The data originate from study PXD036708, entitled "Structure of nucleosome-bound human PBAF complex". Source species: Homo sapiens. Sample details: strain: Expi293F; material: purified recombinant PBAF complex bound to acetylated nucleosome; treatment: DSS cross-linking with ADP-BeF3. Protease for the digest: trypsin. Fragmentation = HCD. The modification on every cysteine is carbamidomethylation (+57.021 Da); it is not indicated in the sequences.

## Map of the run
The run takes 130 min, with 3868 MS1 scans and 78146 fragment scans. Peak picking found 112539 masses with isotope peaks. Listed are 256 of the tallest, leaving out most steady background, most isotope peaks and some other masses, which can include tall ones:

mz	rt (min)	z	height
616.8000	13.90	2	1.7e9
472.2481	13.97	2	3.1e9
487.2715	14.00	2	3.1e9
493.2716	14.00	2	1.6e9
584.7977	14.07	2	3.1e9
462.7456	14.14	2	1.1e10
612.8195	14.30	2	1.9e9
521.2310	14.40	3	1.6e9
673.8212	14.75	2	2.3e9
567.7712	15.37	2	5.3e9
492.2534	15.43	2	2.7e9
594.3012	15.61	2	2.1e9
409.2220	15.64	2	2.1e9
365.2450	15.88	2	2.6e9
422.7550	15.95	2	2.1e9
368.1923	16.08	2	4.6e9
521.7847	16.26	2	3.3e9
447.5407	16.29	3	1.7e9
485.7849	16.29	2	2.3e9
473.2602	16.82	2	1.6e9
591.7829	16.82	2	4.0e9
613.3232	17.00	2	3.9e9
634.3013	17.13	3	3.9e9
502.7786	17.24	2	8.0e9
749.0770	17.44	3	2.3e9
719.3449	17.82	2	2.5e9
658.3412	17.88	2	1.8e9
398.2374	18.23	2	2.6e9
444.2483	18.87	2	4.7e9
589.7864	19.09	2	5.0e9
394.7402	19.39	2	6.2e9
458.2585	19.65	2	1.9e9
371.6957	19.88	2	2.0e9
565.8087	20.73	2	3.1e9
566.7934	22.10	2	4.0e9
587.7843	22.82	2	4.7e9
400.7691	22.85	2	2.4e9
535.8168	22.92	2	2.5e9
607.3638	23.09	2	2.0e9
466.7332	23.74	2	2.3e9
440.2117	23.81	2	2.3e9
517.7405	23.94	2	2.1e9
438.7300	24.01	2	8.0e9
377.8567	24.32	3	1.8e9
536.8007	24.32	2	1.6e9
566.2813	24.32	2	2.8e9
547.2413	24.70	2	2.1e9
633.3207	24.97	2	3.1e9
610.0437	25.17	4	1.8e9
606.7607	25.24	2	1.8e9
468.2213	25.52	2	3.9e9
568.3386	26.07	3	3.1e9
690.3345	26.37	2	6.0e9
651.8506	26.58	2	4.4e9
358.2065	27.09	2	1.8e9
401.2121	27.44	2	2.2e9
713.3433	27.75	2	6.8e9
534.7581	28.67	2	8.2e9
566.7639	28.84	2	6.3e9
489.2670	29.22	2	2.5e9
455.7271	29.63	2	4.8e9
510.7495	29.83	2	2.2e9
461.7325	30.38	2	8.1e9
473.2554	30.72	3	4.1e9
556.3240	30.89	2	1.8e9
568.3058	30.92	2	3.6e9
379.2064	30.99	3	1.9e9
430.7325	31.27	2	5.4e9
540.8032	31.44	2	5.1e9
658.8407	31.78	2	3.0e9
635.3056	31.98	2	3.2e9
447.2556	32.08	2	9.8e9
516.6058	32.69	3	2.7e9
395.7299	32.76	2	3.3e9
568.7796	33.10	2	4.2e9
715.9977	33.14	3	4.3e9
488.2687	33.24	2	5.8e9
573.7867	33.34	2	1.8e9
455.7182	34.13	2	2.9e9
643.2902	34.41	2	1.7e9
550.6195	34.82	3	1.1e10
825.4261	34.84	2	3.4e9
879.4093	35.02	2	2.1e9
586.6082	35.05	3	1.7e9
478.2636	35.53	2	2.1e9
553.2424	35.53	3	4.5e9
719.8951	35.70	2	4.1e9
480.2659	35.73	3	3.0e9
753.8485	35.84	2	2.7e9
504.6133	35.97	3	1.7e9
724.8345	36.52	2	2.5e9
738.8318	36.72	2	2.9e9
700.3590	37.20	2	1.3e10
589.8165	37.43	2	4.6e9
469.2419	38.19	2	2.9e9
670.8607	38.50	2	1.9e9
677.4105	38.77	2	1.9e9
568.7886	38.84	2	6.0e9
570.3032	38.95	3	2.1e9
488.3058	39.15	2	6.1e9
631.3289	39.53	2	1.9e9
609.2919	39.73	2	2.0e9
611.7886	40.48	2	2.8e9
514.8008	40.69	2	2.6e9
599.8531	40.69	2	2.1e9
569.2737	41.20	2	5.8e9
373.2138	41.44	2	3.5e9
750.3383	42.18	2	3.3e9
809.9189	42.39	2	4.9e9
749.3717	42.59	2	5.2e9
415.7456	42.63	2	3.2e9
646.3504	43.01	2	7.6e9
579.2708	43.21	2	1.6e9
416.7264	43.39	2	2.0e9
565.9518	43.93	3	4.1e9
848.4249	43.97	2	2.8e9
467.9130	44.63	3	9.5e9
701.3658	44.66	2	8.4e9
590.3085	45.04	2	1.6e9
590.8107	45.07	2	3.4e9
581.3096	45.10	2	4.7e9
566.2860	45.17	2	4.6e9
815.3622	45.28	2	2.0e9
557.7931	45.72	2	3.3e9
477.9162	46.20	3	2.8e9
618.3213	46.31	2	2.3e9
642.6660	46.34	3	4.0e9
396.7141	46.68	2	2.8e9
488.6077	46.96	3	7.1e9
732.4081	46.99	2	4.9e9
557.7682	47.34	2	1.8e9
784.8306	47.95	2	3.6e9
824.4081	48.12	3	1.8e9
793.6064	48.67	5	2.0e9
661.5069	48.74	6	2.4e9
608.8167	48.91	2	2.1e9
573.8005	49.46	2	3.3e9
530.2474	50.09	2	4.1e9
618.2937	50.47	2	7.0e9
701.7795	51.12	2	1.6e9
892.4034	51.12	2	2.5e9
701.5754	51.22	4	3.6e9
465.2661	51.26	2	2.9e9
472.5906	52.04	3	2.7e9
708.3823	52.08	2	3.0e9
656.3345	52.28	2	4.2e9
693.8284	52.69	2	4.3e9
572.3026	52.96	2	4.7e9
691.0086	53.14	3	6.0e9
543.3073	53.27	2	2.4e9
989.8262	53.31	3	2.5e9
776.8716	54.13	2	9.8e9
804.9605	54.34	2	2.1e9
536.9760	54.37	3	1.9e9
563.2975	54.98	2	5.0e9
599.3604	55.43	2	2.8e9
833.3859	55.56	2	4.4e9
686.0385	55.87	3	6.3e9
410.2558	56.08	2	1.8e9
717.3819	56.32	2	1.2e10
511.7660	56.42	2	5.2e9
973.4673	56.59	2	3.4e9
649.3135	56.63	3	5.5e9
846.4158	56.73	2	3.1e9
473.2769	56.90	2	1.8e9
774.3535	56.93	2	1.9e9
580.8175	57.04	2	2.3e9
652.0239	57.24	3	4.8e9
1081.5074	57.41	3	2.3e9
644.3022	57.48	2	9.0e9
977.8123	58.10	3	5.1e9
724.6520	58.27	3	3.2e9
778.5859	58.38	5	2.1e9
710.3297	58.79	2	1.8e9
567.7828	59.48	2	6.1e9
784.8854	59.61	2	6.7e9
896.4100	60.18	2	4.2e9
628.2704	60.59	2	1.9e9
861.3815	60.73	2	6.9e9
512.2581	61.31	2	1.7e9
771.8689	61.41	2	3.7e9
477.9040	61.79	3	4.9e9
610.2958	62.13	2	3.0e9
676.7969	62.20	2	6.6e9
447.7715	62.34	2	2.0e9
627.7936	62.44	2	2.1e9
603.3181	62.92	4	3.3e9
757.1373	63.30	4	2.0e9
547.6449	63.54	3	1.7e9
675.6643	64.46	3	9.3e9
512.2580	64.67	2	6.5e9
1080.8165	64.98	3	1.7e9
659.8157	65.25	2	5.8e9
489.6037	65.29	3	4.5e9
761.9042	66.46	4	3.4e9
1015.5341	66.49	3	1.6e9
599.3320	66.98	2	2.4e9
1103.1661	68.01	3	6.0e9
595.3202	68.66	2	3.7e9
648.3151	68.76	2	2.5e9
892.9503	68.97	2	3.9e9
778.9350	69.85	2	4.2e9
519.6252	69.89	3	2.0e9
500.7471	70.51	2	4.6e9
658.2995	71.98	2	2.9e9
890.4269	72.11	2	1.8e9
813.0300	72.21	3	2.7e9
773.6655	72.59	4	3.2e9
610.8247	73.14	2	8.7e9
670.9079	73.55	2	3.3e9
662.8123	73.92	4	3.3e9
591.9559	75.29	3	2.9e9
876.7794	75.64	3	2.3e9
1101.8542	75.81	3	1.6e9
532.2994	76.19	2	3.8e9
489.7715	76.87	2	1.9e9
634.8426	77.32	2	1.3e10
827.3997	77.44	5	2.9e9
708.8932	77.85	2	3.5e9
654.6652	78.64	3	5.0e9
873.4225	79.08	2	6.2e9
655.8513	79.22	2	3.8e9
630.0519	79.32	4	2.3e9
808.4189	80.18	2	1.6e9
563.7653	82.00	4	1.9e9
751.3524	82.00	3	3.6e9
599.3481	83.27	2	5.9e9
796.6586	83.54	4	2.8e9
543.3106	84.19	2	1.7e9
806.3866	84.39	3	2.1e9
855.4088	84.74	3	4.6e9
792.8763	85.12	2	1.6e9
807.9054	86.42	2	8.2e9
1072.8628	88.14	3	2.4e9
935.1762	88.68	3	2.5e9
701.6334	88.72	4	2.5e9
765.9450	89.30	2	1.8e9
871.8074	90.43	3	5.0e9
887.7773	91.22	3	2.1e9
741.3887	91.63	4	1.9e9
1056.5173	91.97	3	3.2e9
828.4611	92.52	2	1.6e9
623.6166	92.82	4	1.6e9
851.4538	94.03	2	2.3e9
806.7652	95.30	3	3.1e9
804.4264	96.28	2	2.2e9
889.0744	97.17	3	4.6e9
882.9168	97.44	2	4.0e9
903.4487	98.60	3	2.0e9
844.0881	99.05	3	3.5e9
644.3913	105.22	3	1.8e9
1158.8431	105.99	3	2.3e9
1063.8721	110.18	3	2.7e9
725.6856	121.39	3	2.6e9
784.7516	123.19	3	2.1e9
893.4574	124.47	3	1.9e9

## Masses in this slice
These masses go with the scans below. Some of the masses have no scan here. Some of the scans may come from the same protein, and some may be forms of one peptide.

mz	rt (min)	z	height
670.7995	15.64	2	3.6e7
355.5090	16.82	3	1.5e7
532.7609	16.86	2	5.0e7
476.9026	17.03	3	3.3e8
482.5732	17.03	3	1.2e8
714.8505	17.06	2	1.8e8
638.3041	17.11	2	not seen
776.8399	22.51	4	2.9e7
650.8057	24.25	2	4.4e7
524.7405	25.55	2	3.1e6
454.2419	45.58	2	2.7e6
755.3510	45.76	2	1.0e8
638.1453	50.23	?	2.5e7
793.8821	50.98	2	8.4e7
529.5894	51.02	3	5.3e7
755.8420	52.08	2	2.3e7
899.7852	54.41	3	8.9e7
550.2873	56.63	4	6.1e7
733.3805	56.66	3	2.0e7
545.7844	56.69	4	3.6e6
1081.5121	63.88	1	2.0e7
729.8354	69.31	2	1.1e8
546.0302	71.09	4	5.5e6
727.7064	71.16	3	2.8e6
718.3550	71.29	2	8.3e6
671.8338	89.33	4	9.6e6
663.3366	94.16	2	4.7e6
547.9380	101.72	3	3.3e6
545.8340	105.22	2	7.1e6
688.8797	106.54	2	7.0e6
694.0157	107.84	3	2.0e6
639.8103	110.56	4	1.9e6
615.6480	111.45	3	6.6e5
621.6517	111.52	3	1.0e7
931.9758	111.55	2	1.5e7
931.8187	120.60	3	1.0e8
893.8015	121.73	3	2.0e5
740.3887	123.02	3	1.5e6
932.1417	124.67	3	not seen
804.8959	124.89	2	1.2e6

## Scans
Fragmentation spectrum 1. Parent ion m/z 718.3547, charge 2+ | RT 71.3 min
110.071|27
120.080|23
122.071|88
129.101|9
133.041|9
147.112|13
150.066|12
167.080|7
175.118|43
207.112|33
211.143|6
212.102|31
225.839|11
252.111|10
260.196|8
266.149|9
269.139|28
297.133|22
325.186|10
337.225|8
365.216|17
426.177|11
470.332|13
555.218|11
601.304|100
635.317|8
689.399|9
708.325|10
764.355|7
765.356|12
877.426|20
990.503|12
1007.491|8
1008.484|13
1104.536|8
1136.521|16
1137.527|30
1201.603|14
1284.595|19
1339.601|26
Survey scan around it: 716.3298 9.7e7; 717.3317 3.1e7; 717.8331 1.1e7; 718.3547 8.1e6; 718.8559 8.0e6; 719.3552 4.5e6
Ions assigned: 601.304: y10++; 207.112: a2; 120.080: imm(F); 877.426: y7; 1201.603: y10; 470.332: y4; 147.112: y1; 990.503: y8; 325.186: PNL internal; 133.041: imm(C(cam)); 129.101: y1-H2O; 260.196: y2
Possible identities: {"SFPNLCSCPLLK": "99%"}

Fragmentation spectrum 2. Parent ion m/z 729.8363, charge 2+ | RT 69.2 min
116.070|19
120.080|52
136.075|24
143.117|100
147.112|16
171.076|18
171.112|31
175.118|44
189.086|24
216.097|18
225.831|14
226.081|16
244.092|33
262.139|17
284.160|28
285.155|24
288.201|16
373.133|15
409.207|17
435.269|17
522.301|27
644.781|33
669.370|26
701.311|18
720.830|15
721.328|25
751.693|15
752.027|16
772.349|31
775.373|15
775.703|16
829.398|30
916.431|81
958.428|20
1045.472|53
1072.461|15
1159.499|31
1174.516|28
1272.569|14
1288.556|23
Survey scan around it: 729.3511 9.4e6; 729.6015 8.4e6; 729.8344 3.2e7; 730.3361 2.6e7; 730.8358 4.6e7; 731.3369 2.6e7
Ions assigned: 143.117: a2; 916.431: y7; 1045.472: y8; 120.080: imm(F); 175.118: y1; 644.781: y10++; 244.092: NE internal; 171.112: b2; 829.398: y6; 1174.516: y9; 522.301: y4; 669.370: y5; 721.328: p-NH3++; 285.155: b3; 1288.556: y10; 216.097: NE-CO internal; 435.269: y3; 226.081: NE-H2O internal; 288.201: y2; 373.133: NEE internal; 720.830: p-H2O++
Possible identities: {"GINEESCFSFLR": "99%"}

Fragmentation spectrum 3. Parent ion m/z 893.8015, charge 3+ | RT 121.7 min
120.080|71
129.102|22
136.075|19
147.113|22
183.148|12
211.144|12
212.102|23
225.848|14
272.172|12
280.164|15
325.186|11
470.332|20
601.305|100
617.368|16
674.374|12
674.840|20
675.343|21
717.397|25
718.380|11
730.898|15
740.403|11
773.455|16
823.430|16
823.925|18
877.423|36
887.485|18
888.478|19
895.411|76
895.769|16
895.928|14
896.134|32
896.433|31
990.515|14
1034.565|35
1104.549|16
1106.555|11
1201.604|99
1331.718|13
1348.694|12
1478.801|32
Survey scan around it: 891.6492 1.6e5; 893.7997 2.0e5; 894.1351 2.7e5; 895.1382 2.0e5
Compared with scan 1, the neutral mass is about 1243.69 Da heavier. Recurring here: that scan's y1, y4, y7, y8, y10 and y10++.
Ions assigned: 601.305: y10++; 1201.604: y10; 120.080: imm(F); 877.423: y7; 1034.565: b9; 1478.801: b13; 717.397: y6; 212.102: PN internal; 129.102: y1-H2O; 147.113: y1; 675.343: y11++ iso1; 470.332: y4; 674.840: y11++; 887.485: b8; 823.925: y14++ iso1; 773.455: b7; 823.430: y14++; 1104.549: y9; 617.368: b5; 730.898: b13-H2O++; 990.515: y8; 1331.718: b12; 674.374: b6; 1348.694: y11; 183.148: PL-CO internal; 211.144: PL internal; 325.186: PNL internal
Possible identities: {"KDFLLGVNFPLSFPNLCSCPLLK": "99%"}

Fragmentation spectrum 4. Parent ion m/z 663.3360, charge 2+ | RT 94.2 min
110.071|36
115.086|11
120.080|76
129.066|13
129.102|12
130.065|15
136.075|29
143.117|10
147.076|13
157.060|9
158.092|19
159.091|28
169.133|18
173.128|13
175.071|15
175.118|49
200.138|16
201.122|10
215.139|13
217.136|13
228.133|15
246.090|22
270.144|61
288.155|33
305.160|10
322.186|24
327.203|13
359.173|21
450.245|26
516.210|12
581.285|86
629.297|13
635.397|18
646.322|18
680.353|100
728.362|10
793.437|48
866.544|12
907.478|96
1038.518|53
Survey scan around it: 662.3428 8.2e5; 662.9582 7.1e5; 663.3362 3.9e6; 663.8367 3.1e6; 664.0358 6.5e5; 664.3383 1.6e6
Ions assigned: 680.353: y5; 907.478: y7; 581.285: y4; 120.080: imm(F); 270.144: b3-H2O; 1038.518: y8; 175.118: y1; 793.437: y6; 288.155: b3; 450.245: y3; 322.186: y2; 246.090: MN internal; 359.173: LMN internal; 158.092: y1-NH3; 646.322: b6; 200.138: NL-CO internal; 228.133: NL internal; 175.071: b2; 147.076: a2; 327.203: NLV internal; 173.128: SL-CO internal; 629.297: b6-NH3; 516.210: b5-NH3; 305.160: y2-NH3; 728.362: b7-NH3; 201.122: SL internal; 157.060: b2-H2O
Possible identities: {"SSLMNLVMQFR": "99%"}

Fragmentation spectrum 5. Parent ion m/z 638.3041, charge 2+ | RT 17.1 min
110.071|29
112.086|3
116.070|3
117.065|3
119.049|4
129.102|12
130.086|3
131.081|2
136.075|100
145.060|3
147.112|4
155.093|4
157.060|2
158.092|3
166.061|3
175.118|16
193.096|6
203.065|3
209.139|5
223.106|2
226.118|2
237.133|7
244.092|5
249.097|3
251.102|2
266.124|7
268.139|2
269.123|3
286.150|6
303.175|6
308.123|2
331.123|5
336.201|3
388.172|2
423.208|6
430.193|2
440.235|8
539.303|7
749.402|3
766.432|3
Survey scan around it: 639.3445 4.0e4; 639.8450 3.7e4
Ions assigned: 136.075: imm(Y); 110.071: imm(H); 175.118: y1; 440.235: y3; 237.133: VH internal; 539.303: y4; 266.124: HQ internal; 303.175: y2; 423.208: y3-NH3; 286.150: y2-NH3; 244.092: DQ internal; 209.139: VH-CO internal; 331.123: SDQ internal; 203.065: SD internal; 766.432: y6; 117.065: a2; 145.060: b2; 158.092: y1-NH3; 749.402: y6-NH3; 336.201: VVH internal; 112.086: imm(R-NH3); 251.102: YS internal; 308.123: b3; 223.106: YS-CO internal; 430.193: SDQV internal
Possible identities: {"SGYSDQVVHQR": "99%"}

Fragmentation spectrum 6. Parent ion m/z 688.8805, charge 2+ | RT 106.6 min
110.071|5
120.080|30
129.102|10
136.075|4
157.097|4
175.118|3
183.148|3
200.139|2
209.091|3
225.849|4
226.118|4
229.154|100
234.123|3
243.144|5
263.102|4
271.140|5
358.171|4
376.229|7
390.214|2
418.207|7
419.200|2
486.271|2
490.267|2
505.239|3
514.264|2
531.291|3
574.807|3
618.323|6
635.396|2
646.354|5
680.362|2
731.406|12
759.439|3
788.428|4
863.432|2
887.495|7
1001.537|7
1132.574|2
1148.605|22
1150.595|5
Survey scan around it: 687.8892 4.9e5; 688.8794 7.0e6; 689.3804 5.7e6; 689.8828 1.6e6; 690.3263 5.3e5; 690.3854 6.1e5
Ions assigned: 229.154: y2; 120.080: imm(F); 1148.605: b10; 731.406: b6; 129.102: GV-CO internal; 1001.537: b9; 887.495: b8; 418.207: GVNF internal; 618.323: b5; 271.140: GVN internal; 646.354: y6; 243.144: b2; 358.171: b3; 226.118: b2-NH3; 263.102: DF internal; 788.428: b7; 157.097: GV internal; 505.239: b4; 574.807: b10++; 759.439: y7; 680.362: p-NH3++; 490.267: y4
Possible identities: {"NKDFLLGVNFPL": "99%"}

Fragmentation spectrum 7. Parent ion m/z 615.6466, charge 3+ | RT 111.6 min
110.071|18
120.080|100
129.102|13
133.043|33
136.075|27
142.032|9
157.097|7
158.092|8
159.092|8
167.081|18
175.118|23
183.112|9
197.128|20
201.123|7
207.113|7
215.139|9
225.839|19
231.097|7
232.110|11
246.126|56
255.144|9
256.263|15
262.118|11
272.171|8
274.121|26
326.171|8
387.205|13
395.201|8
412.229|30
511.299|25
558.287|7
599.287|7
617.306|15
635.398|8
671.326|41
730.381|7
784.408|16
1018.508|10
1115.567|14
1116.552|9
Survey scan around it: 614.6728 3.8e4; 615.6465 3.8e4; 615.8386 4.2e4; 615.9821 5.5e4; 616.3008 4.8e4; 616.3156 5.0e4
Ions assigned: 120.080: imm(F); 246.126: a2; 671.326: y6; 133.043: a1; 412.229: y4; 274.121: b2; 511.299: y5; 175.118: y1; 197.128: LT-H2O internal; 167.081: S(-h2o)P internal; 784.408: y7; 1115.567: y10; 387.205: b3; 1018.508: y9; 255.144: y2-NH3; 215.139: LT internal; 158.092: y1-NH3; 272.171: y2; 395.201: y4-NH3; 730.381: b6; 231.097: TE internal; 558.287: y10++; 599.287: b5-H2O
Possible identities: {"CLLTELPSFLCVAS(-h2o)PR": "90%"}

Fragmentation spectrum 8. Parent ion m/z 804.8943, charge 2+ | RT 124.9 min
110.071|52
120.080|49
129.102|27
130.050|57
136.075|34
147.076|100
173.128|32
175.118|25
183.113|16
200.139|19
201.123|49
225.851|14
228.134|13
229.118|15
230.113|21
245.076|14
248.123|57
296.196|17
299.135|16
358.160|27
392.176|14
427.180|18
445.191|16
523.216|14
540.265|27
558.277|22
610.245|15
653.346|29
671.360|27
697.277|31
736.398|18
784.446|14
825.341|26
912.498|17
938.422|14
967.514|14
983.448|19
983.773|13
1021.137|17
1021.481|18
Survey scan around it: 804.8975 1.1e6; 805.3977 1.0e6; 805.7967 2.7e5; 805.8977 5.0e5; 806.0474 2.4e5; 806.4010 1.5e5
Ions assigned: 147.076: y1; 130.050: y1-NH3; 248.123: y2; 201.123: b2; 173.128: a2; 697.277: y7; 653.346: b6-H2O; 540.265: b5-H2O; 358.160: IED internal; 671.360: b6; 825.341: y8; 558.277: b5; 230.113: y2-H2O; 296.196: b3-H2O; 912.498: b8; 445.191: SIED internal; 183.113: b2-H2O; 610.245: y6; 229.118: DL internal; 523.216: y5; 938.422: y9; 784.446: b7; 245.076: ED internal; 392.176: y4
Possible identities: {"ISIEDLLQSSMGSTQ": "90%"}

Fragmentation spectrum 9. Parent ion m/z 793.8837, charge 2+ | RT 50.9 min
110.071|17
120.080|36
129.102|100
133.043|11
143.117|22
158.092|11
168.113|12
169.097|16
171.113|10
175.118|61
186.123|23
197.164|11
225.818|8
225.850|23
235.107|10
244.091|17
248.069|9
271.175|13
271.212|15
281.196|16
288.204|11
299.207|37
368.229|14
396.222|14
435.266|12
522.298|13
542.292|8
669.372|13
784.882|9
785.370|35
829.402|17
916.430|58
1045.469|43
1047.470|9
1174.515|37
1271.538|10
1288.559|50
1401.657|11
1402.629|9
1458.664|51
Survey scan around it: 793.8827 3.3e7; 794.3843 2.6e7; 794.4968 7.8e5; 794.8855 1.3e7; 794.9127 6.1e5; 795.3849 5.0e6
Compared with scan 2, this peptide measures about 128.09 Da heavier. Recurring here: that scan's y3, y4, y5, y6, y7, y8, y9 and y10. Shifted by that mass: scan 2's b2 to 299.207 (b3 here).
Ions assigned: 175.118: y1; 916.430: y7; 1458.664: y12; 1288.559: y10; 1045.469: y8; 299.207: b3; 1174.515: y9; 120.080: imm(F); 785.370: p-NH3++; 186.123: b2; 143.117: GI-CO internal; 244.091: NE internal; 829.402: y6; 281.196: b3-H2O; 169.097: b2-NH3; 271.212: a3; 396.222: b4-NH3; 669.372: y5; 271.175: y2-NH3; 522.298: y4; 435.266: y3; 168.113: b2-H2O; 1401.657: y11; 288.204: y2; 158.092: y1-NH3; 133.043: imm(C(cam)); 1271.538: y10-NH3; 171.113: GI internal; 235.107: FS internal; 248.069: SC internal; 784.882: p-H2O++; 542.292: b5
Possible identities: {"KGINEESCFSFLR": "99%"}

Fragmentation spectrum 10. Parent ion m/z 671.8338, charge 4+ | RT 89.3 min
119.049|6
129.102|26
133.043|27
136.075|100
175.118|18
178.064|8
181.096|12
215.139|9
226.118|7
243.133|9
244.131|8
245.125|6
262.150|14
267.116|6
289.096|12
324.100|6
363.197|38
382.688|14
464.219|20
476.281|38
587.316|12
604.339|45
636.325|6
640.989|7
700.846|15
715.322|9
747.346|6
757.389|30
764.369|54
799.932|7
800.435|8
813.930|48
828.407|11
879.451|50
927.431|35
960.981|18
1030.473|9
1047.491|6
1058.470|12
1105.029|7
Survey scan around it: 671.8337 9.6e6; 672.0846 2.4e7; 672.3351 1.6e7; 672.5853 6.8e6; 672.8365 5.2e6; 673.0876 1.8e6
Ions assigned: 136.075: imm(Y); 764.369: y6; 879.451: b15++; 813.930: b14++; 604.339: y5; 476.281: y4; 363.197: y3; 927.431: y7; 757.389: b13++; 133.043: imm(C(cam)); 464.219: y7++; 960.981: b16++; 175.118: y1; 700.846: b12++; 382.688: y6++; 262.150: y2; 1058.470: y8; 587.316: y5-NH3; 289.096: CQ internal; 828.407: b7; 1030.473: b9; 215.139: LT internal; 243.133: EL internal; 715.322: b6; 244.131: b2; 1105.029: b18++; 226.118: b2-H2O; 640.989: b16+++; 747.346: y6-NH3; 636.325: b11++; 324.100: YC internal; 245.125: y2-NH3
Possible identities: {"KDVENELSDKIEILMYCQLTSR": "99%"}

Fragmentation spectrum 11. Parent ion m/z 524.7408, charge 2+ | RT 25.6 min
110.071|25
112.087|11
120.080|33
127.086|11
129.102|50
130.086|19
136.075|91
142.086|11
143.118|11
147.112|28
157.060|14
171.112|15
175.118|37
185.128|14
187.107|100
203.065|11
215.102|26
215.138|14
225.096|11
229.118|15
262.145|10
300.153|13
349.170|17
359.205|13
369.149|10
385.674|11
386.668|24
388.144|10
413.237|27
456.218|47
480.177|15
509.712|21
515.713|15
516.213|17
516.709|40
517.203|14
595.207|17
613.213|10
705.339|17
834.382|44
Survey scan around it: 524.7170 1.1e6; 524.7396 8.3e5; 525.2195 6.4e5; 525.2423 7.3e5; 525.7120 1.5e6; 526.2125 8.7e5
Ions assigned: 187.107: a2; 129.102: y1-H2O; 834.382: y7; 147.112: y1; 215.102: b2; 130.086: y1-NH3; 705.339: y6; 349.170: y3
Possible identities: {"DVENELSDK": "99%"}

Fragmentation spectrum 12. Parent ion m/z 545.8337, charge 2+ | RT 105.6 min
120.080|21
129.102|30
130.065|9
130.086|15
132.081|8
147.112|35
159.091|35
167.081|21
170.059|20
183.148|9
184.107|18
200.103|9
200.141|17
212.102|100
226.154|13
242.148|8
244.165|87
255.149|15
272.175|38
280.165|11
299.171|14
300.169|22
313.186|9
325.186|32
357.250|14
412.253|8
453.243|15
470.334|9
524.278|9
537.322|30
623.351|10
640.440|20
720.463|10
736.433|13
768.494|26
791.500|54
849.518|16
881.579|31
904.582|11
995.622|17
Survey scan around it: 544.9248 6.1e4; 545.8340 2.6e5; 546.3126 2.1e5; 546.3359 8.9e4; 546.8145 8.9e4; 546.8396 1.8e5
Ions assigned: 791.500: y7; 272.175: a2; 159.091: imm(W); 147.112: y1; 129.102: y1-H2O; 537.322: p-NH3++; 300.169: b2; 120.080: imm(F); 130.086: y1-NH3; 904.582: y8; 720.463: y6
Possible identities: {"WLALFLSLK": "99%"}

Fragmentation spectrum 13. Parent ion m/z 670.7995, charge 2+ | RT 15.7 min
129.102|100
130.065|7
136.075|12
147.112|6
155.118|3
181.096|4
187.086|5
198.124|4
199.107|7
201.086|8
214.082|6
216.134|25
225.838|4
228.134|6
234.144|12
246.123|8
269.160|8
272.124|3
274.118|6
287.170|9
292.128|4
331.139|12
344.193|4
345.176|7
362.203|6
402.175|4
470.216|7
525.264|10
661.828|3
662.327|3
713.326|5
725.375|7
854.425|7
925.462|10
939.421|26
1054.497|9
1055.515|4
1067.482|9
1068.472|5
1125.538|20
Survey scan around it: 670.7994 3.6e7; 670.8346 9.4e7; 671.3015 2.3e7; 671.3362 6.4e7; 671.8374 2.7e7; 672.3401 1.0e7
Ions assigned: 939.421: y8; 331.139: b3; 1067.482: y10; 246.123: a2; 470.216: y8++; 274.118: b2; 713.326: y6; 402.175: b4
Possible identities: {"SWGAPEGESHQR": "90%"}

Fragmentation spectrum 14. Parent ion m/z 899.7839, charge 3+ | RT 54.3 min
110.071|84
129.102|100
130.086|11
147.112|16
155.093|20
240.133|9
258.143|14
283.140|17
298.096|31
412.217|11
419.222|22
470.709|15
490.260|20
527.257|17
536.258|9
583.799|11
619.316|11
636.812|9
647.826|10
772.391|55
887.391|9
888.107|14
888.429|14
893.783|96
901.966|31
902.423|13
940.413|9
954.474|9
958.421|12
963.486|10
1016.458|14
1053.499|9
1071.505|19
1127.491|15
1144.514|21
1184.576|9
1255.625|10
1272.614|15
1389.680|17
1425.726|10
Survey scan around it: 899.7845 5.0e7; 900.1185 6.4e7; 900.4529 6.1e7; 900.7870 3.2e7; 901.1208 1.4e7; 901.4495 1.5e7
Ions assigned: none made
Possible identities: unknown

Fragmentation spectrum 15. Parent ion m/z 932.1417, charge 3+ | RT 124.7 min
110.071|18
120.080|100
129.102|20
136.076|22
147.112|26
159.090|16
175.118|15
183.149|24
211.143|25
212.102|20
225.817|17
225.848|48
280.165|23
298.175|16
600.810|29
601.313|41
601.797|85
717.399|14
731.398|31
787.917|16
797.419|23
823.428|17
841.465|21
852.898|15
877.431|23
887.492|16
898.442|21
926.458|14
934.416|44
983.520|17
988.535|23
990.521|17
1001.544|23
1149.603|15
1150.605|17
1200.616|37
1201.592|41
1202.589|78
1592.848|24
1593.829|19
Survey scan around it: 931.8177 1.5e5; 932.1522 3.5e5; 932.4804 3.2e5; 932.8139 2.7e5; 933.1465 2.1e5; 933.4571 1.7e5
Ions assigned: 120.080: imm(F); 1202.589: b21-H2O++; 1201.592: y10; 601.313: y10++; 731.398: b6; 147.112: y1; 211.143: PL internal; 183.149: PL-CO internal; 797.419: b14++; 280.165: PLS-H2O internal; 877.431: y7; 212.102: PN internal; 129.102: y1-H2O; 1593.829: b14; 823.428: y14++; 990.521: y8; 1150.605: b10 iso1; 298.175: PLS internal; 887.492: b8; 1149.603: b10; 926.458: p-NH3+++; 717.399: y6
Possible identities: {"NKDFLLGVN(deam)FPLSFPNLCSCPLLK": "35%", "NKDFLLGVNFPLSFPN(deam)LCSCPLLK": "20%"}

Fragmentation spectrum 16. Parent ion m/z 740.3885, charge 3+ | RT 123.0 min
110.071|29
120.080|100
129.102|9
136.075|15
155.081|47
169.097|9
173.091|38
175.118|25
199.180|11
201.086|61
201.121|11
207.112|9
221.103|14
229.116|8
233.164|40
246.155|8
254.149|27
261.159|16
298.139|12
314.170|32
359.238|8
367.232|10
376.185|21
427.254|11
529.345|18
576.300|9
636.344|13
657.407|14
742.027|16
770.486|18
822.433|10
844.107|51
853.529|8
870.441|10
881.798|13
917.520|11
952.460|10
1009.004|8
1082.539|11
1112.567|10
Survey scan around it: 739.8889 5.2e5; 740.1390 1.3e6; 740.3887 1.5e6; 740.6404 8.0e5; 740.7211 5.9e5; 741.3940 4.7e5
Ions assigned: 120.080: imm(F); 233.164: a2; 175.118: y1; 376.185: b3; 529.345: y5; 770.486: y7; 261.159: b2; 657.407: y6; 298.139: PAE internal; 917.520: y8; 822.433: y15++; 576.300: b5; 359.238: y3; 246.155: y2
Possible identities: {"FIDISPAEMANLM(ox)LQGLLAR": "98%"}

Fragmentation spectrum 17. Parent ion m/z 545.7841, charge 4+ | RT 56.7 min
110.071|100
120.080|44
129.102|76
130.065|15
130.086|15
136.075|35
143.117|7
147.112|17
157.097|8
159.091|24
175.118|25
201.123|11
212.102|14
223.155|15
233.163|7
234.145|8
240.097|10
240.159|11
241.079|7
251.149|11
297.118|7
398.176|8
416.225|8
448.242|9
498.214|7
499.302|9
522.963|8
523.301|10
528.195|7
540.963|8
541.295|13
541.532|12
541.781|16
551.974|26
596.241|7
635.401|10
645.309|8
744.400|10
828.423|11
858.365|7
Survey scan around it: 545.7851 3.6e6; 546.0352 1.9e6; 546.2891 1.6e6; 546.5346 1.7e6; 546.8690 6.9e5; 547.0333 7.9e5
Ions assigned: 110.071: imm(H); 129.102: y1-H2O; 120.080: imm(F); 136.075: imm(Y); 551.974: y14+++; 159.091: imm(W); 147.112: y1; 541.781: p-NH3++++ iso1; 223.155: HI-CO internal; 130.086: y1-NH3; 541.532: p-NH3++++; 201.123: IS internal; 251.149: HI internal; 523.301: y13+++ iso1; 240.097: b2-H2O; 744.400: y6; 522.963: y13+++; 234.145: y2; 241.079: b2-NH3; 596.241: b5-H2O
Possible identities: {"QET(-h2o)WSPFHISLKPYHISK": "20%", "QETWS(-h2o)PFHISLKPYHISK": "15%"}

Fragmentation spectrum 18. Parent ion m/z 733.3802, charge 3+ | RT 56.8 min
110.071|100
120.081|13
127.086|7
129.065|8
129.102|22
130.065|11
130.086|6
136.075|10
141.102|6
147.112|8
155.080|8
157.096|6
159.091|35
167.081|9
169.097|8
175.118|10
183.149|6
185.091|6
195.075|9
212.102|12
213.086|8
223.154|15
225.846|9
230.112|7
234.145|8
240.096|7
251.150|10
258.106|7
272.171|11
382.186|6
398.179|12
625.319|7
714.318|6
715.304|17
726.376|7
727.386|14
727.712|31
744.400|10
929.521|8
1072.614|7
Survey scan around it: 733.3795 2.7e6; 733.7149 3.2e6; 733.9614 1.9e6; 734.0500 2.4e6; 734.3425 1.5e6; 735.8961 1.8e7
Ions assigned: 110.071: imm(H); 159.091: imm(W); 727.712: p-NH3+++; 129.102: y1-H2O; 223.154: HI-CO internal; 727.386: p-H2O+++; 120.081: imm(F); 398.179: PYH internal; 136.075: imm(Y); 744.400: y6; 251.150: HI internal; 167.081: SP-H2O internal; 234.145: y2; 147.112: y1; 230.112: a2; 1072.614: y9; 240.096: b2-H2O; 258.106: b2; 130.086: y1-NH3; 157.096: SP-CO internal; 185.091: SP internal; 382.186: PFH internal
Possible identities: {"QETWSPFHISLKPYHISK": "90%"}

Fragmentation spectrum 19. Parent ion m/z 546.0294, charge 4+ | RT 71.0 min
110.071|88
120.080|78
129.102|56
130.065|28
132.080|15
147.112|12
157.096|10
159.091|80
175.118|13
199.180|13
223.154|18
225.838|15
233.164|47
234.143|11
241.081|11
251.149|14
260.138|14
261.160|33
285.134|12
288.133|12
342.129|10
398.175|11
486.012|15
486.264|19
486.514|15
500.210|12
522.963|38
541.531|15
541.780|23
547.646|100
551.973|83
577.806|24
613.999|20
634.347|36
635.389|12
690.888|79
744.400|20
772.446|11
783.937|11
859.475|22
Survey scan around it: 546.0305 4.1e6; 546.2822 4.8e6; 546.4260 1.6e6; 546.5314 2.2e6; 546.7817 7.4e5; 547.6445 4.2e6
Relative to scan 18, the neutral mass is about 17.03 Da lighter. Recurring here: that scan's y1, y2 and y6. Shifted by that mass: scan 18's b2 to 241.081.
Ions assigned: 110.071: imm(H); 551.973: y14+++; 159.091: imm(W); 120.080: imm(F); 129.102: y1-H2O; 522.963: y13+++; 541.780: p-NH3++++; 744.400: y6; 613.999: y15+++; 486.264: y16++++ iso1; 223.154: HI-CO internal; 541.531: p-H2O++++; 486.514: y16++++ iso2; 486.012: y16++++; 251.149: HI internal; 260.138: TW-CO internal; 285.134: FH internal; 288.133: TW internal; 147.112: y1; 783.937: y13++; 241.081: b2; 234.143: y2; 342.129: b3
Possible identities: {"(pyro)-QETWSPFHISLKPYHISK": "90%"}

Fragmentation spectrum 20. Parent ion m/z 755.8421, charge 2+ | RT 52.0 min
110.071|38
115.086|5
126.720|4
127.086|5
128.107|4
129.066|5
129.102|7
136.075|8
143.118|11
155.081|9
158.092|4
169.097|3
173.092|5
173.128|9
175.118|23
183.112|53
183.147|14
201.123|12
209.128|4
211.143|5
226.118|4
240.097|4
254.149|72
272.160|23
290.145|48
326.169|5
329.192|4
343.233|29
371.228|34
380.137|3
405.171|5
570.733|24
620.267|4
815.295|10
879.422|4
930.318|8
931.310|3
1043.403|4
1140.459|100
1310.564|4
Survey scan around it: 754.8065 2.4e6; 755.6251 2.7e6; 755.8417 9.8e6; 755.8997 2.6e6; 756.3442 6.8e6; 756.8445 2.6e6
Ions assigned: 1140.459: y9; 254.149: b3-H2O; 183.112: b2-H2O; 290.145: y2; 371.228: b4; 343.233: a4; 570.733: y9++; 175.118: y1; 272.160: b3; 183.147: PL-CO internal; 201.123: b2; 815.295: y6; 155.081: TA-H2O internal; 173.128: a2; 930.318: y7; 136.075: imm(Y); 173.092: TA internal; 326.169: PLD internal; 211.143: PL internal; 405.171: y3; 1043.403: y8; 620.267: y10++; 1310.564: y11; 158.092: y1-NH3
Possible identities: {"VTAVPLDSYCN(deam)DR": "99%"}

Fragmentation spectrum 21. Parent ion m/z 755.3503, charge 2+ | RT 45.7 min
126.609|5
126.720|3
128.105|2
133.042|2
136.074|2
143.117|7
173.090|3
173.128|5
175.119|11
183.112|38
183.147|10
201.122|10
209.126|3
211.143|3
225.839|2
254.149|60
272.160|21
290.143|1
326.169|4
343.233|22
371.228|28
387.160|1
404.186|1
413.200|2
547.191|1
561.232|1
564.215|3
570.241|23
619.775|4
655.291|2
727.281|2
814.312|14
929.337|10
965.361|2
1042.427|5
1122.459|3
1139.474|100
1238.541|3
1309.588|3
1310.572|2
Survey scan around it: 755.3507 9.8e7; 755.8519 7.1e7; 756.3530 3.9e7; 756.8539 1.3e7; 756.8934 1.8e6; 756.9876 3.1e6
Compared with scan 20, the neutral mass is about 0.98 Da lighter. Shared peaks include scan 20's b2, b3, b4, y1 and y2. Moved by the same mass: that scan's y3 to 404.186, y6 to 814.312, y7 to 929.337, y8 to 1042.427, y9 to 1139.474.
Ions assigned: 1139.474: y9; 254.149: b3-H2O; 183.112: b2-H2O; 371.228: b4; 570.241: y9++; 343.233: a4; 272.160: b3; 814.312: y6; 175.119: y1; 183.147: PL-CO internal; 201.122: b2; 929.337: y7; 173.128: a2; 1042.427: y8; 619.775: y10++; 326.169: PLD internal; 211.143: PL internal; 1309.588: y11; 564.215: y4; 1238.541: y10; 173.090: TA internal; 136.074: imm(Y); 727.281: y5; 413.200: PLDS internal; 655.291: y11++; 133.042: imm(C(cam)); 561.232: y9-H2O++; 404.186: y3; 547.191: y4-NH3; 290.143: y2; 387.160: y3-NH3
Possible identities: {"VTAVPLDSYCNDR": "99%"}

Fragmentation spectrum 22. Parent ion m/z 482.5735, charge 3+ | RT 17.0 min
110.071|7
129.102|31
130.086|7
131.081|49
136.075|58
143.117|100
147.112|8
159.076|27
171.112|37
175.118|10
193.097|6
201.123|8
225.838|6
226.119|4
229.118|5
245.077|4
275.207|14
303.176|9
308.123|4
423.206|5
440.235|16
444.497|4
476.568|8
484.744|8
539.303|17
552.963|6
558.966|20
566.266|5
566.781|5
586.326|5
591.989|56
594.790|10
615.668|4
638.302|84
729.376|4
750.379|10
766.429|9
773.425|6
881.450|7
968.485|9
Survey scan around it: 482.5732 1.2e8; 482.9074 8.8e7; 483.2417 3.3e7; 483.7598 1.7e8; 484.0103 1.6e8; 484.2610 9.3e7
Relative to scan 5, the neutral mass is about 170.11 Da heavier. The peaks in common include that scan's y1, y2, y3, y4 and y6.
Ions assigned: 143.117: a2; 638.302: y11++; 136.075: imm(Y); 171.112: b2; 539.303: y4; 440.235: y3; 175.118: y1; 594.790: y10++; 303.176: y2; 968.485: y8; 766.429: y6; 476.568: p-H2O+++; 484.744: y8++; 110.071: imm(H); 881.450: y7; 423.206: y3-NH3; 308.123: SGY internal
Possible identities: {"AVSGYSDQVVHQR": "99%"}

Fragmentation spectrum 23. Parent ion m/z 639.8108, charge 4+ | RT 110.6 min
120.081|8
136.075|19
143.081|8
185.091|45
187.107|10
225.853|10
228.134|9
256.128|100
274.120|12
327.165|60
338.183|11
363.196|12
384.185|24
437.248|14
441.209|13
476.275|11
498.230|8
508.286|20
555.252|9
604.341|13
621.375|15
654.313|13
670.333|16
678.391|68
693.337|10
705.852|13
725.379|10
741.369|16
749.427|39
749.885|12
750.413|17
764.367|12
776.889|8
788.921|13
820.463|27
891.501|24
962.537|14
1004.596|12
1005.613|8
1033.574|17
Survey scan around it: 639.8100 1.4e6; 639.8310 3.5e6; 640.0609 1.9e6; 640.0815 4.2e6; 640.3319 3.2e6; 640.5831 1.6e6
Against scan 10, the neutral mass is about 128.09 Da lighter. Shared peaks include scan 10's y3, y4, y5 and y6. Moved by the same mass, divided by the ion's charge: scan 10's b13++ to 693.337 (b12++ here), b14++ to 749.885 (b13++ here).
Ions assigned: 136.075: imm(Y); 741.369: b13-NH3++; 604.341: y5; 749.885: b13++; 764.367: y6; 363.196: y3; 476.275: y4; 693.337: b12++; 187.107: a2
Possible identities: {"DVENELSDKIEILMYCQLTSR": "90%"}

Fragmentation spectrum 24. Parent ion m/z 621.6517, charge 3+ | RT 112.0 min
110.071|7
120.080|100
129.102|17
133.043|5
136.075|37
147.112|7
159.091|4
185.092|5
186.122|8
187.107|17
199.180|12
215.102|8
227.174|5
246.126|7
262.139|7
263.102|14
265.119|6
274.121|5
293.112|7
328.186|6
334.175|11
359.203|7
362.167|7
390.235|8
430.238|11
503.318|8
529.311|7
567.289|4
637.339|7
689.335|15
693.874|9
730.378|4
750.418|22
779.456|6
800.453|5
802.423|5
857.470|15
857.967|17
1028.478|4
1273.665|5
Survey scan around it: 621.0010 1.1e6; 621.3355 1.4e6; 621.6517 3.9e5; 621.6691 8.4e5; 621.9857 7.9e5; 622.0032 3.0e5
Compared with scan 7, the neutral mass is about 18.02 Da heavier. Recurring here: scan 7's b2 and b6. Shifted by that mass, divided by the ion's charge: that scan's y4 to 430.238, y5 to 529.311, y6 to 689.335, y7 to 802.423, y10++ to 567.289.
Ions assigned: 120.080: imm(F); 689.335: y6; 430.238: y4; 246.126: a2; 359.203: y3; 529.311: y5; 274.121: b2; 133.043: a1; 802.423: y7; 730.378: b6; 567.289: y10++
Possible identities: {"CLLTELPSFLCVASPR": "90%"}

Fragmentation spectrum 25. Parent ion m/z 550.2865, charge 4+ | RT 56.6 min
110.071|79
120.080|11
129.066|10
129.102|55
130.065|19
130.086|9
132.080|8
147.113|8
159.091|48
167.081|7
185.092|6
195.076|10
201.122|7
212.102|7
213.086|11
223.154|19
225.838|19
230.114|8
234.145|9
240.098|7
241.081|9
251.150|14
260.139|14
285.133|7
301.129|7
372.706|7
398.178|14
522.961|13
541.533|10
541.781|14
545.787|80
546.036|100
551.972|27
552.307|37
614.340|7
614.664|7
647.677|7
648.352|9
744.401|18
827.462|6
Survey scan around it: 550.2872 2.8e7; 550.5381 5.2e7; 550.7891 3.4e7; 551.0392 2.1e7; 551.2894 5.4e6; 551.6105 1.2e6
The same neutral mass as scan 18, in a different charge state and at about the same time. The peaks in common include scan 18's y1, y2 and y6.
Ions assigned: 546.036: p-NH3++++; 545.787: p-H2O++++; 110.071: imm(H); 129.102: y1-H2O; 159.091: imm(W); 552.307: y14+++ iso1; 551.972: y14+++; 223.154: HI-CO internal; 744.401: y6; 398.178: PYH internal; 251.150: HI internal; 522.961: y13+++; 120.080: imm(F); 241.081: b2-NH3; 130.086: y1-NH3; 234.145: y2; 230.114: a2; 147.113: y1; 647.677: y16+++; 372.706: y6++; 240.098: b2-H2O; 285.133: FH internal; 201.122: IS internal; 167.081: SP-H2O internal; 301.129: YH internal; 185.092: SP internal; 827.462: y14++
Possible identities: {"QETWSPFHISLKPYHISK": "90%"}

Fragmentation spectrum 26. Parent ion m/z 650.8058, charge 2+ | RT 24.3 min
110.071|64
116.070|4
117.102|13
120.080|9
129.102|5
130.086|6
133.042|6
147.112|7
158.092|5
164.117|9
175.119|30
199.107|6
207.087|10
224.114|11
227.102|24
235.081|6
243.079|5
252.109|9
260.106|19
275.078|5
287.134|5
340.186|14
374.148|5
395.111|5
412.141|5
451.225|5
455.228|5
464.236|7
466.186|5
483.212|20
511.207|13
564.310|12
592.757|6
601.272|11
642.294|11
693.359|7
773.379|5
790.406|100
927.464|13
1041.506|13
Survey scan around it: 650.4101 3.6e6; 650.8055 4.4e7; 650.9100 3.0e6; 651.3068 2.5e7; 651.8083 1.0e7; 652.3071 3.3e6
Ions assigned: 790.406: y6; 110.071: imm(H); 175.119: y1; 227.102: PE internal; 483.212: a4; 260.106: b2; 340.186: PEL internal; 1041.506: y8; 927.464: y7; 511.207: b4; 564.310: y4; 642.294: p-NH3++; 224.114: NH-CO internal; 601.272: y9++; 120.080: imm(F); 252.109: NH internal; 693.359: y5; 464.236: y7++; 133.042: imm(C(cam)); 199.107: PE-CO internal; 592.757: y9-NH3++; 158.092: y1-NH3; 287.134: y2-NH3; 451.225: y3; 275.078: CN internal; 374.148: b3; 455.228: y7-H2O++; 412.141: CNH internal; 773.379: y6-NH3
Possible identities: {"VCNHPELFER": "99%"}

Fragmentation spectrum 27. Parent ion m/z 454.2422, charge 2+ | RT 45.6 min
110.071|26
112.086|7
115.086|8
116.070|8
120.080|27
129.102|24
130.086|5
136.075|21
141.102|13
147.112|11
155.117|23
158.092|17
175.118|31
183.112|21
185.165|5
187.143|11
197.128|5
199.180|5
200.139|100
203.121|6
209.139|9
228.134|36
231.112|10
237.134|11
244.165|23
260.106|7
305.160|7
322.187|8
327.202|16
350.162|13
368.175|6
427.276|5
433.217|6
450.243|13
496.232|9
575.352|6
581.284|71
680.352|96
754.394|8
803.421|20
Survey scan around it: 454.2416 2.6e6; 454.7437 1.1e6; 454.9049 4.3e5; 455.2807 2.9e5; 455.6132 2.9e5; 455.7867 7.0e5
Compared with scan 4, the neutral mass is about 418.19 Da lighter. Shared peaks include that scan's y1, y2, y3, y4 and y5. Moved by the same mass: scan 4's b6 to 228.134 (b2 here).
Ions assigned: 200.139: a2; 680.352: y5; 581.284: y4; 228.134: b2; 175.118: y1; 120.080: imm(F); 158.092: y1-NH3; 327.202: b3; 450.243: y3; 322.187: y2; 305.160: y2-NH3; 112.086: imm(R-NH3); 260.106: MQ internal; 433.217: y3-NH3
Possible identities: {"NLVMQFR": "99%"}

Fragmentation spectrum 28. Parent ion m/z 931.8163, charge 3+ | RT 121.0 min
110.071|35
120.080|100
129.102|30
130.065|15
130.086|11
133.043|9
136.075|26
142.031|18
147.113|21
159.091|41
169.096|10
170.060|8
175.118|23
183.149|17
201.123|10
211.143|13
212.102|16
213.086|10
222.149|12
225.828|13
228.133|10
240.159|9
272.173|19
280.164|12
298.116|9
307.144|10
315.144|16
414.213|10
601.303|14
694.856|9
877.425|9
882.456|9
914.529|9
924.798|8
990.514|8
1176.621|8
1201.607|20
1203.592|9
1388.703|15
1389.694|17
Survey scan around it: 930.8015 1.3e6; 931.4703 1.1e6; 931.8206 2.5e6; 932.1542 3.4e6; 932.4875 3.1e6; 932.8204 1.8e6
Compared with scan 3, the neutral mass is about 114.04 Da heavier. The peaks in common include that scan's y1, y7, y8, y10 and y10++.
Ions assigned: 120.080: imm(F); 129.102: y1-H2O; 147.113: y1; 1201.607: y10; 601.303: y10++; 130.086: y1-NH3; 133.043: imm(C(cam)); 877.425: y7; 990.514: y8
Possible identities: {"NKDFLLGVNFPLSFPNLCSCPLLK": "60%"}

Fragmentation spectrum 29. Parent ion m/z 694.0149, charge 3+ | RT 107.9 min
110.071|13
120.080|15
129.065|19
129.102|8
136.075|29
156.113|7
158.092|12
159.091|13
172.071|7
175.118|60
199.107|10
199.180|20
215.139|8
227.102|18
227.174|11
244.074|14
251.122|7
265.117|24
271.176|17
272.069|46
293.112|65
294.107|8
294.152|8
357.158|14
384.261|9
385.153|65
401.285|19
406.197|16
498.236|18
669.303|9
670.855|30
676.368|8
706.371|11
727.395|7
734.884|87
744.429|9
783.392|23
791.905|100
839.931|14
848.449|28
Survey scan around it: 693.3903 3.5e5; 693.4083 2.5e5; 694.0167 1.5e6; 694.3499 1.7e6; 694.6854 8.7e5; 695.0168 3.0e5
Ions assigned: 791.905: y14++; 734.884: y13++; 385.153: b3; 175.118: y1; 272.069: b2; 670.855: y11++; 848.449: y15++; 783.392: y14-NH3++; 199.180: LL-CO internal; 129.065: GA internal; 227.102: PE internal; 498.236: b4; 839.931: y15-NH3++; 357.158: a3; 244.074: a2; 159.091: imm(W); 158.092: y1-NH3; 706.371: y12++; 227.174: LL internal; 199.107: PE-CO internal; 669.303: b6; 744.429: y5; 172.071: NG internal; 727.395: y5-NH3
Possible identities: {"(pyro)-QCLLNGAPELAADWLNRR": "90%"}

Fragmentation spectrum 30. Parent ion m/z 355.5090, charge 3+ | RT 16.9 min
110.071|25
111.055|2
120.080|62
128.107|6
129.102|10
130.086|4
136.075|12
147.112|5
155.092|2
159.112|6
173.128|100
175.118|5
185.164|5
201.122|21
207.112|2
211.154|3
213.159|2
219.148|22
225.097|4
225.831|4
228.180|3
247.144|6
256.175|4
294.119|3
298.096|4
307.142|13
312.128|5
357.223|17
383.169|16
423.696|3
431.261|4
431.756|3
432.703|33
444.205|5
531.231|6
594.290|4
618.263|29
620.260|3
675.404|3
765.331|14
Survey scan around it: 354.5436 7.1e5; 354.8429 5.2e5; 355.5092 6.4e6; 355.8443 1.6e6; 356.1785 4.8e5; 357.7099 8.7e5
Ions assigned: 173.128: a2; 120.080: imm(F); 432.703: y7++; 618.263: y5; 110.071: imm(H); 219.148: VF-CO internal; 201.122: b2; 383.169: y6++; 765.331: y6; 307.142: y2; 129.102: y1-H2O; 531.231: y4; 247.144: VF internal; 444.205: y3; 147.112: y1; 185.164: LV-CO internal; 312.128: SSH internal; 225.097: SH internal; 130.086: y1-NH3; 298.096: HC internal; 423.696: y7-H2O++; 294.119: SSH-H2O internal; 213.159: LV internal
Possible identities: {"SLVFSSHCK": "99%"}

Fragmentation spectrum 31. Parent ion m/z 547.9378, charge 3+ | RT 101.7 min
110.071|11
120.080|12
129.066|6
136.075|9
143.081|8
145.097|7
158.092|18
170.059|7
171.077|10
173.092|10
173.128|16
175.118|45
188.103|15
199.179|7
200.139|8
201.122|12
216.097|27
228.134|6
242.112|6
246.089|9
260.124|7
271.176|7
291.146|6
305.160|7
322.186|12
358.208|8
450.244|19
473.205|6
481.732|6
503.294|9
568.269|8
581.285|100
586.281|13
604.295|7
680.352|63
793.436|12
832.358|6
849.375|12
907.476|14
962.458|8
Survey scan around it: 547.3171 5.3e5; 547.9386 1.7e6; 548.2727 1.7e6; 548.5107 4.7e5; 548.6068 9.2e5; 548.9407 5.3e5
Against scan 4, the neutral mass is about 316.13 Da heavier. The peaks in common include that scan's y1, y2, y3, y4, y5, y6 and y7. Moved by the same mass: that scan's b3 to 604.295 (b6 here), b6 to 962.458 (b9 here).
Ions assigned: 581.285: y4; 680.352: y5; 175.118: y1; 216.097: b2; 450.244: y3; 158.092: y1-NH3; 173.128: SL-CO internal; 188.103: a2; 907.476: y7; 586.281: b6-H2O; 849.375: b8; 201.122: SL internal; 120.080: imm(F); 322.186: y2; 793.436: y6; 246.089: MN internal; 200.139: NL-CO internal; 962.458: b9; 305.160: y2-NH3; 604.295: b6; 228.134: NL internal; 291.146: y4++
Possible identities: {"NTTSSLMNLVMQFR": "99%"}

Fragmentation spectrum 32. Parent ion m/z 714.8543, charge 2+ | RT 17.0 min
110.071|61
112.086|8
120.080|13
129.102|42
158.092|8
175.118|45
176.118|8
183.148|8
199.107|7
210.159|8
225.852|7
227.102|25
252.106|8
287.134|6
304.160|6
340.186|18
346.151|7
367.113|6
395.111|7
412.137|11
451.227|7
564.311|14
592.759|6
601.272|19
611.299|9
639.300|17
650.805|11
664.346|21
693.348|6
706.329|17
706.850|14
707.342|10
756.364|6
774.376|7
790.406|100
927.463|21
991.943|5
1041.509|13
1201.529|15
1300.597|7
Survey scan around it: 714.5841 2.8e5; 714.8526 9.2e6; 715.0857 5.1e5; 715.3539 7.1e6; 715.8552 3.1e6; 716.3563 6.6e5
Against scan 26, this peptide measures about 128.10 Da heavier. Shared peaks include scan 26's y1, y3, y4, y5, y6, y7, y8 and y9++. Moved by the same mass: that scan's b4 to 639.300 (b5 here).
Ions assigned: 790.406: y6; 110.071: imm(H); 175.118: y1; 227.102: PE internal; 927.463: y7; 601.272: y9++; 340.186: PEL internal; 639.300: b5; 1201.529: y9; 564.311: y4; 120.080: imm(F); 1041.509: y8; 412.137: CNH internal; 650.805: y10++; 158.092: y1-NH3; 252.106: NH internal; 210.159: b2-H2O; 112.086: imm(R-NH3); 451.227: y3; 1300.597: y10; 199.107: PE-CO internal; 287.134: y2-NH3; 693.348: y5; 304.160: y2; 592.759: y9-NH3++
Possible identities: {"KVCNHPELFER": "99%"}

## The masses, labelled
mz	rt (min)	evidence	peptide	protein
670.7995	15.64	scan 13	SWGAPEGESHQR	INO80
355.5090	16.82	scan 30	SLVFSSHCK	INO80
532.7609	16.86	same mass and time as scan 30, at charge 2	SLVFSSHCK	INO80
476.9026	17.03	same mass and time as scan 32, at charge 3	KVCNHPELFER	INO80
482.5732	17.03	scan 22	AVSGYSDQVVHQR	INO80
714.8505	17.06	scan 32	KVCNHPELFER	INO80
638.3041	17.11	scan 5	SGYSDQVVHQR	INO80
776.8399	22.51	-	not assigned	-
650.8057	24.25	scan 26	VCNHPELFER	INO80
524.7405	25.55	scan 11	DVENELSDK	INO80
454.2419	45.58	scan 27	NLVMQFR	INO80
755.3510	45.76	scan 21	VTAVPLDSYCNDR	INO80
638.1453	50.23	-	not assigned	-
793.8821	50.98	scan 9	KGINEESCFSFLR	INO80
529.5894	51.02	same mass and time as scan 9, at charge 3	KGINEESCFSFLR	INO80
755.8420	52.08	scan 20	VTAVPLDSYCN(deam)DR	INO80
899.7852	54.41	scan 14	not assigned	-
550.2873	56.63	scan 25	QETWSPFHISLKPYHISK	INO80
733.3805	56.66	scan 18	QETWSPFHISLKPYHISK	INO80
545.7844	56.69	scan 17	QET(-h2o)WSPFHISLKPYHISK (only a guess)	INO80, if the peptide is right
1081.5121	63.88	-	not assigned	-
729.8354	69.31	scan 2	GINEESCFSFLR	INO80
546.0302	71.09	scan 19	(pyro)-QETWSPFHISLKPYHISK	INO80
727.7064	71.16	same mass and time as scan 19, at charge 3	(pyro)-QETWSPFHISLKPYHISK	INO80
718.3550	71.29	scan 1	SFPNLCSCPLLK	INO80
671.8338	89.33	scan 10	KDVENELSDKIEILMYCQLTSR	INO80
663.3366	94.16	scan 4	SSLMNLVMQFR	INO80
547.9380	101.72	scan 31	NTTSSLMNLVMQFR	INO80
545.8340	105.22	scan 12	WLALFLSLK	INO80
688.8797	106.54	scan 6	NKDFLLGVNFPL	INO80
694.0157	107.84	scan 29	(pyro)-QCLLNGAPELAADWLNRR	INO80
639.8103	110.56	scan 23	DVENELSDKIEILMYCQLTSR	INO80
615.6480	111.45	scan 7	CLLTELPSFLCVAS(-h2o)PR	INO80
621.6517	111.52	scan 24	CLLTELPSFLCVASPR	INO80
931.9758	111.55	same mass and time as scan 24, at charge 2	CLLTELPSFLCVASPR	INO80
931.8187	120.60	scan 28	NKDFLLGVNFPLSFPNLCSCPLLK (uncertain)	INO80, if the peptide is right
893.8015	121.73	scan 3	KDFLLGVNFPLSFPNLCSCPLLK	INO80
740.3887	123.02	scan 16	FIDISPAEMANLM(ox)LQGLLAR	INO80
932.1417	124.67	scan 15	NKDFLLGVN(deam)FPLSFPNLCSCPLLK (only a guess)	INO80, if the peptide is right
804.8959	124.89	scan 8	ISIEDLLQSSMGSTQ	INO80

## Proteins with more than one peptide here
- Scans 1, 2, 3, 4, 5, 6, 7, 8, 9, 10, 11, 12, 13, 16, 18, 19, 20, 21, 22, 23, 24, 25, 26, 27, 29, 30, 31 and 32: 24 peptides of Chromatin-remodeling ATPase INO80 (INO80, Q9ULG1). These scans cover residues 749-770, 782-796, 800-842, 880-921, 931-942, 946-991, 1001-1029 and 1048-1065 of its 1556 residues. Scans 15, 17 and 28 may belong here too.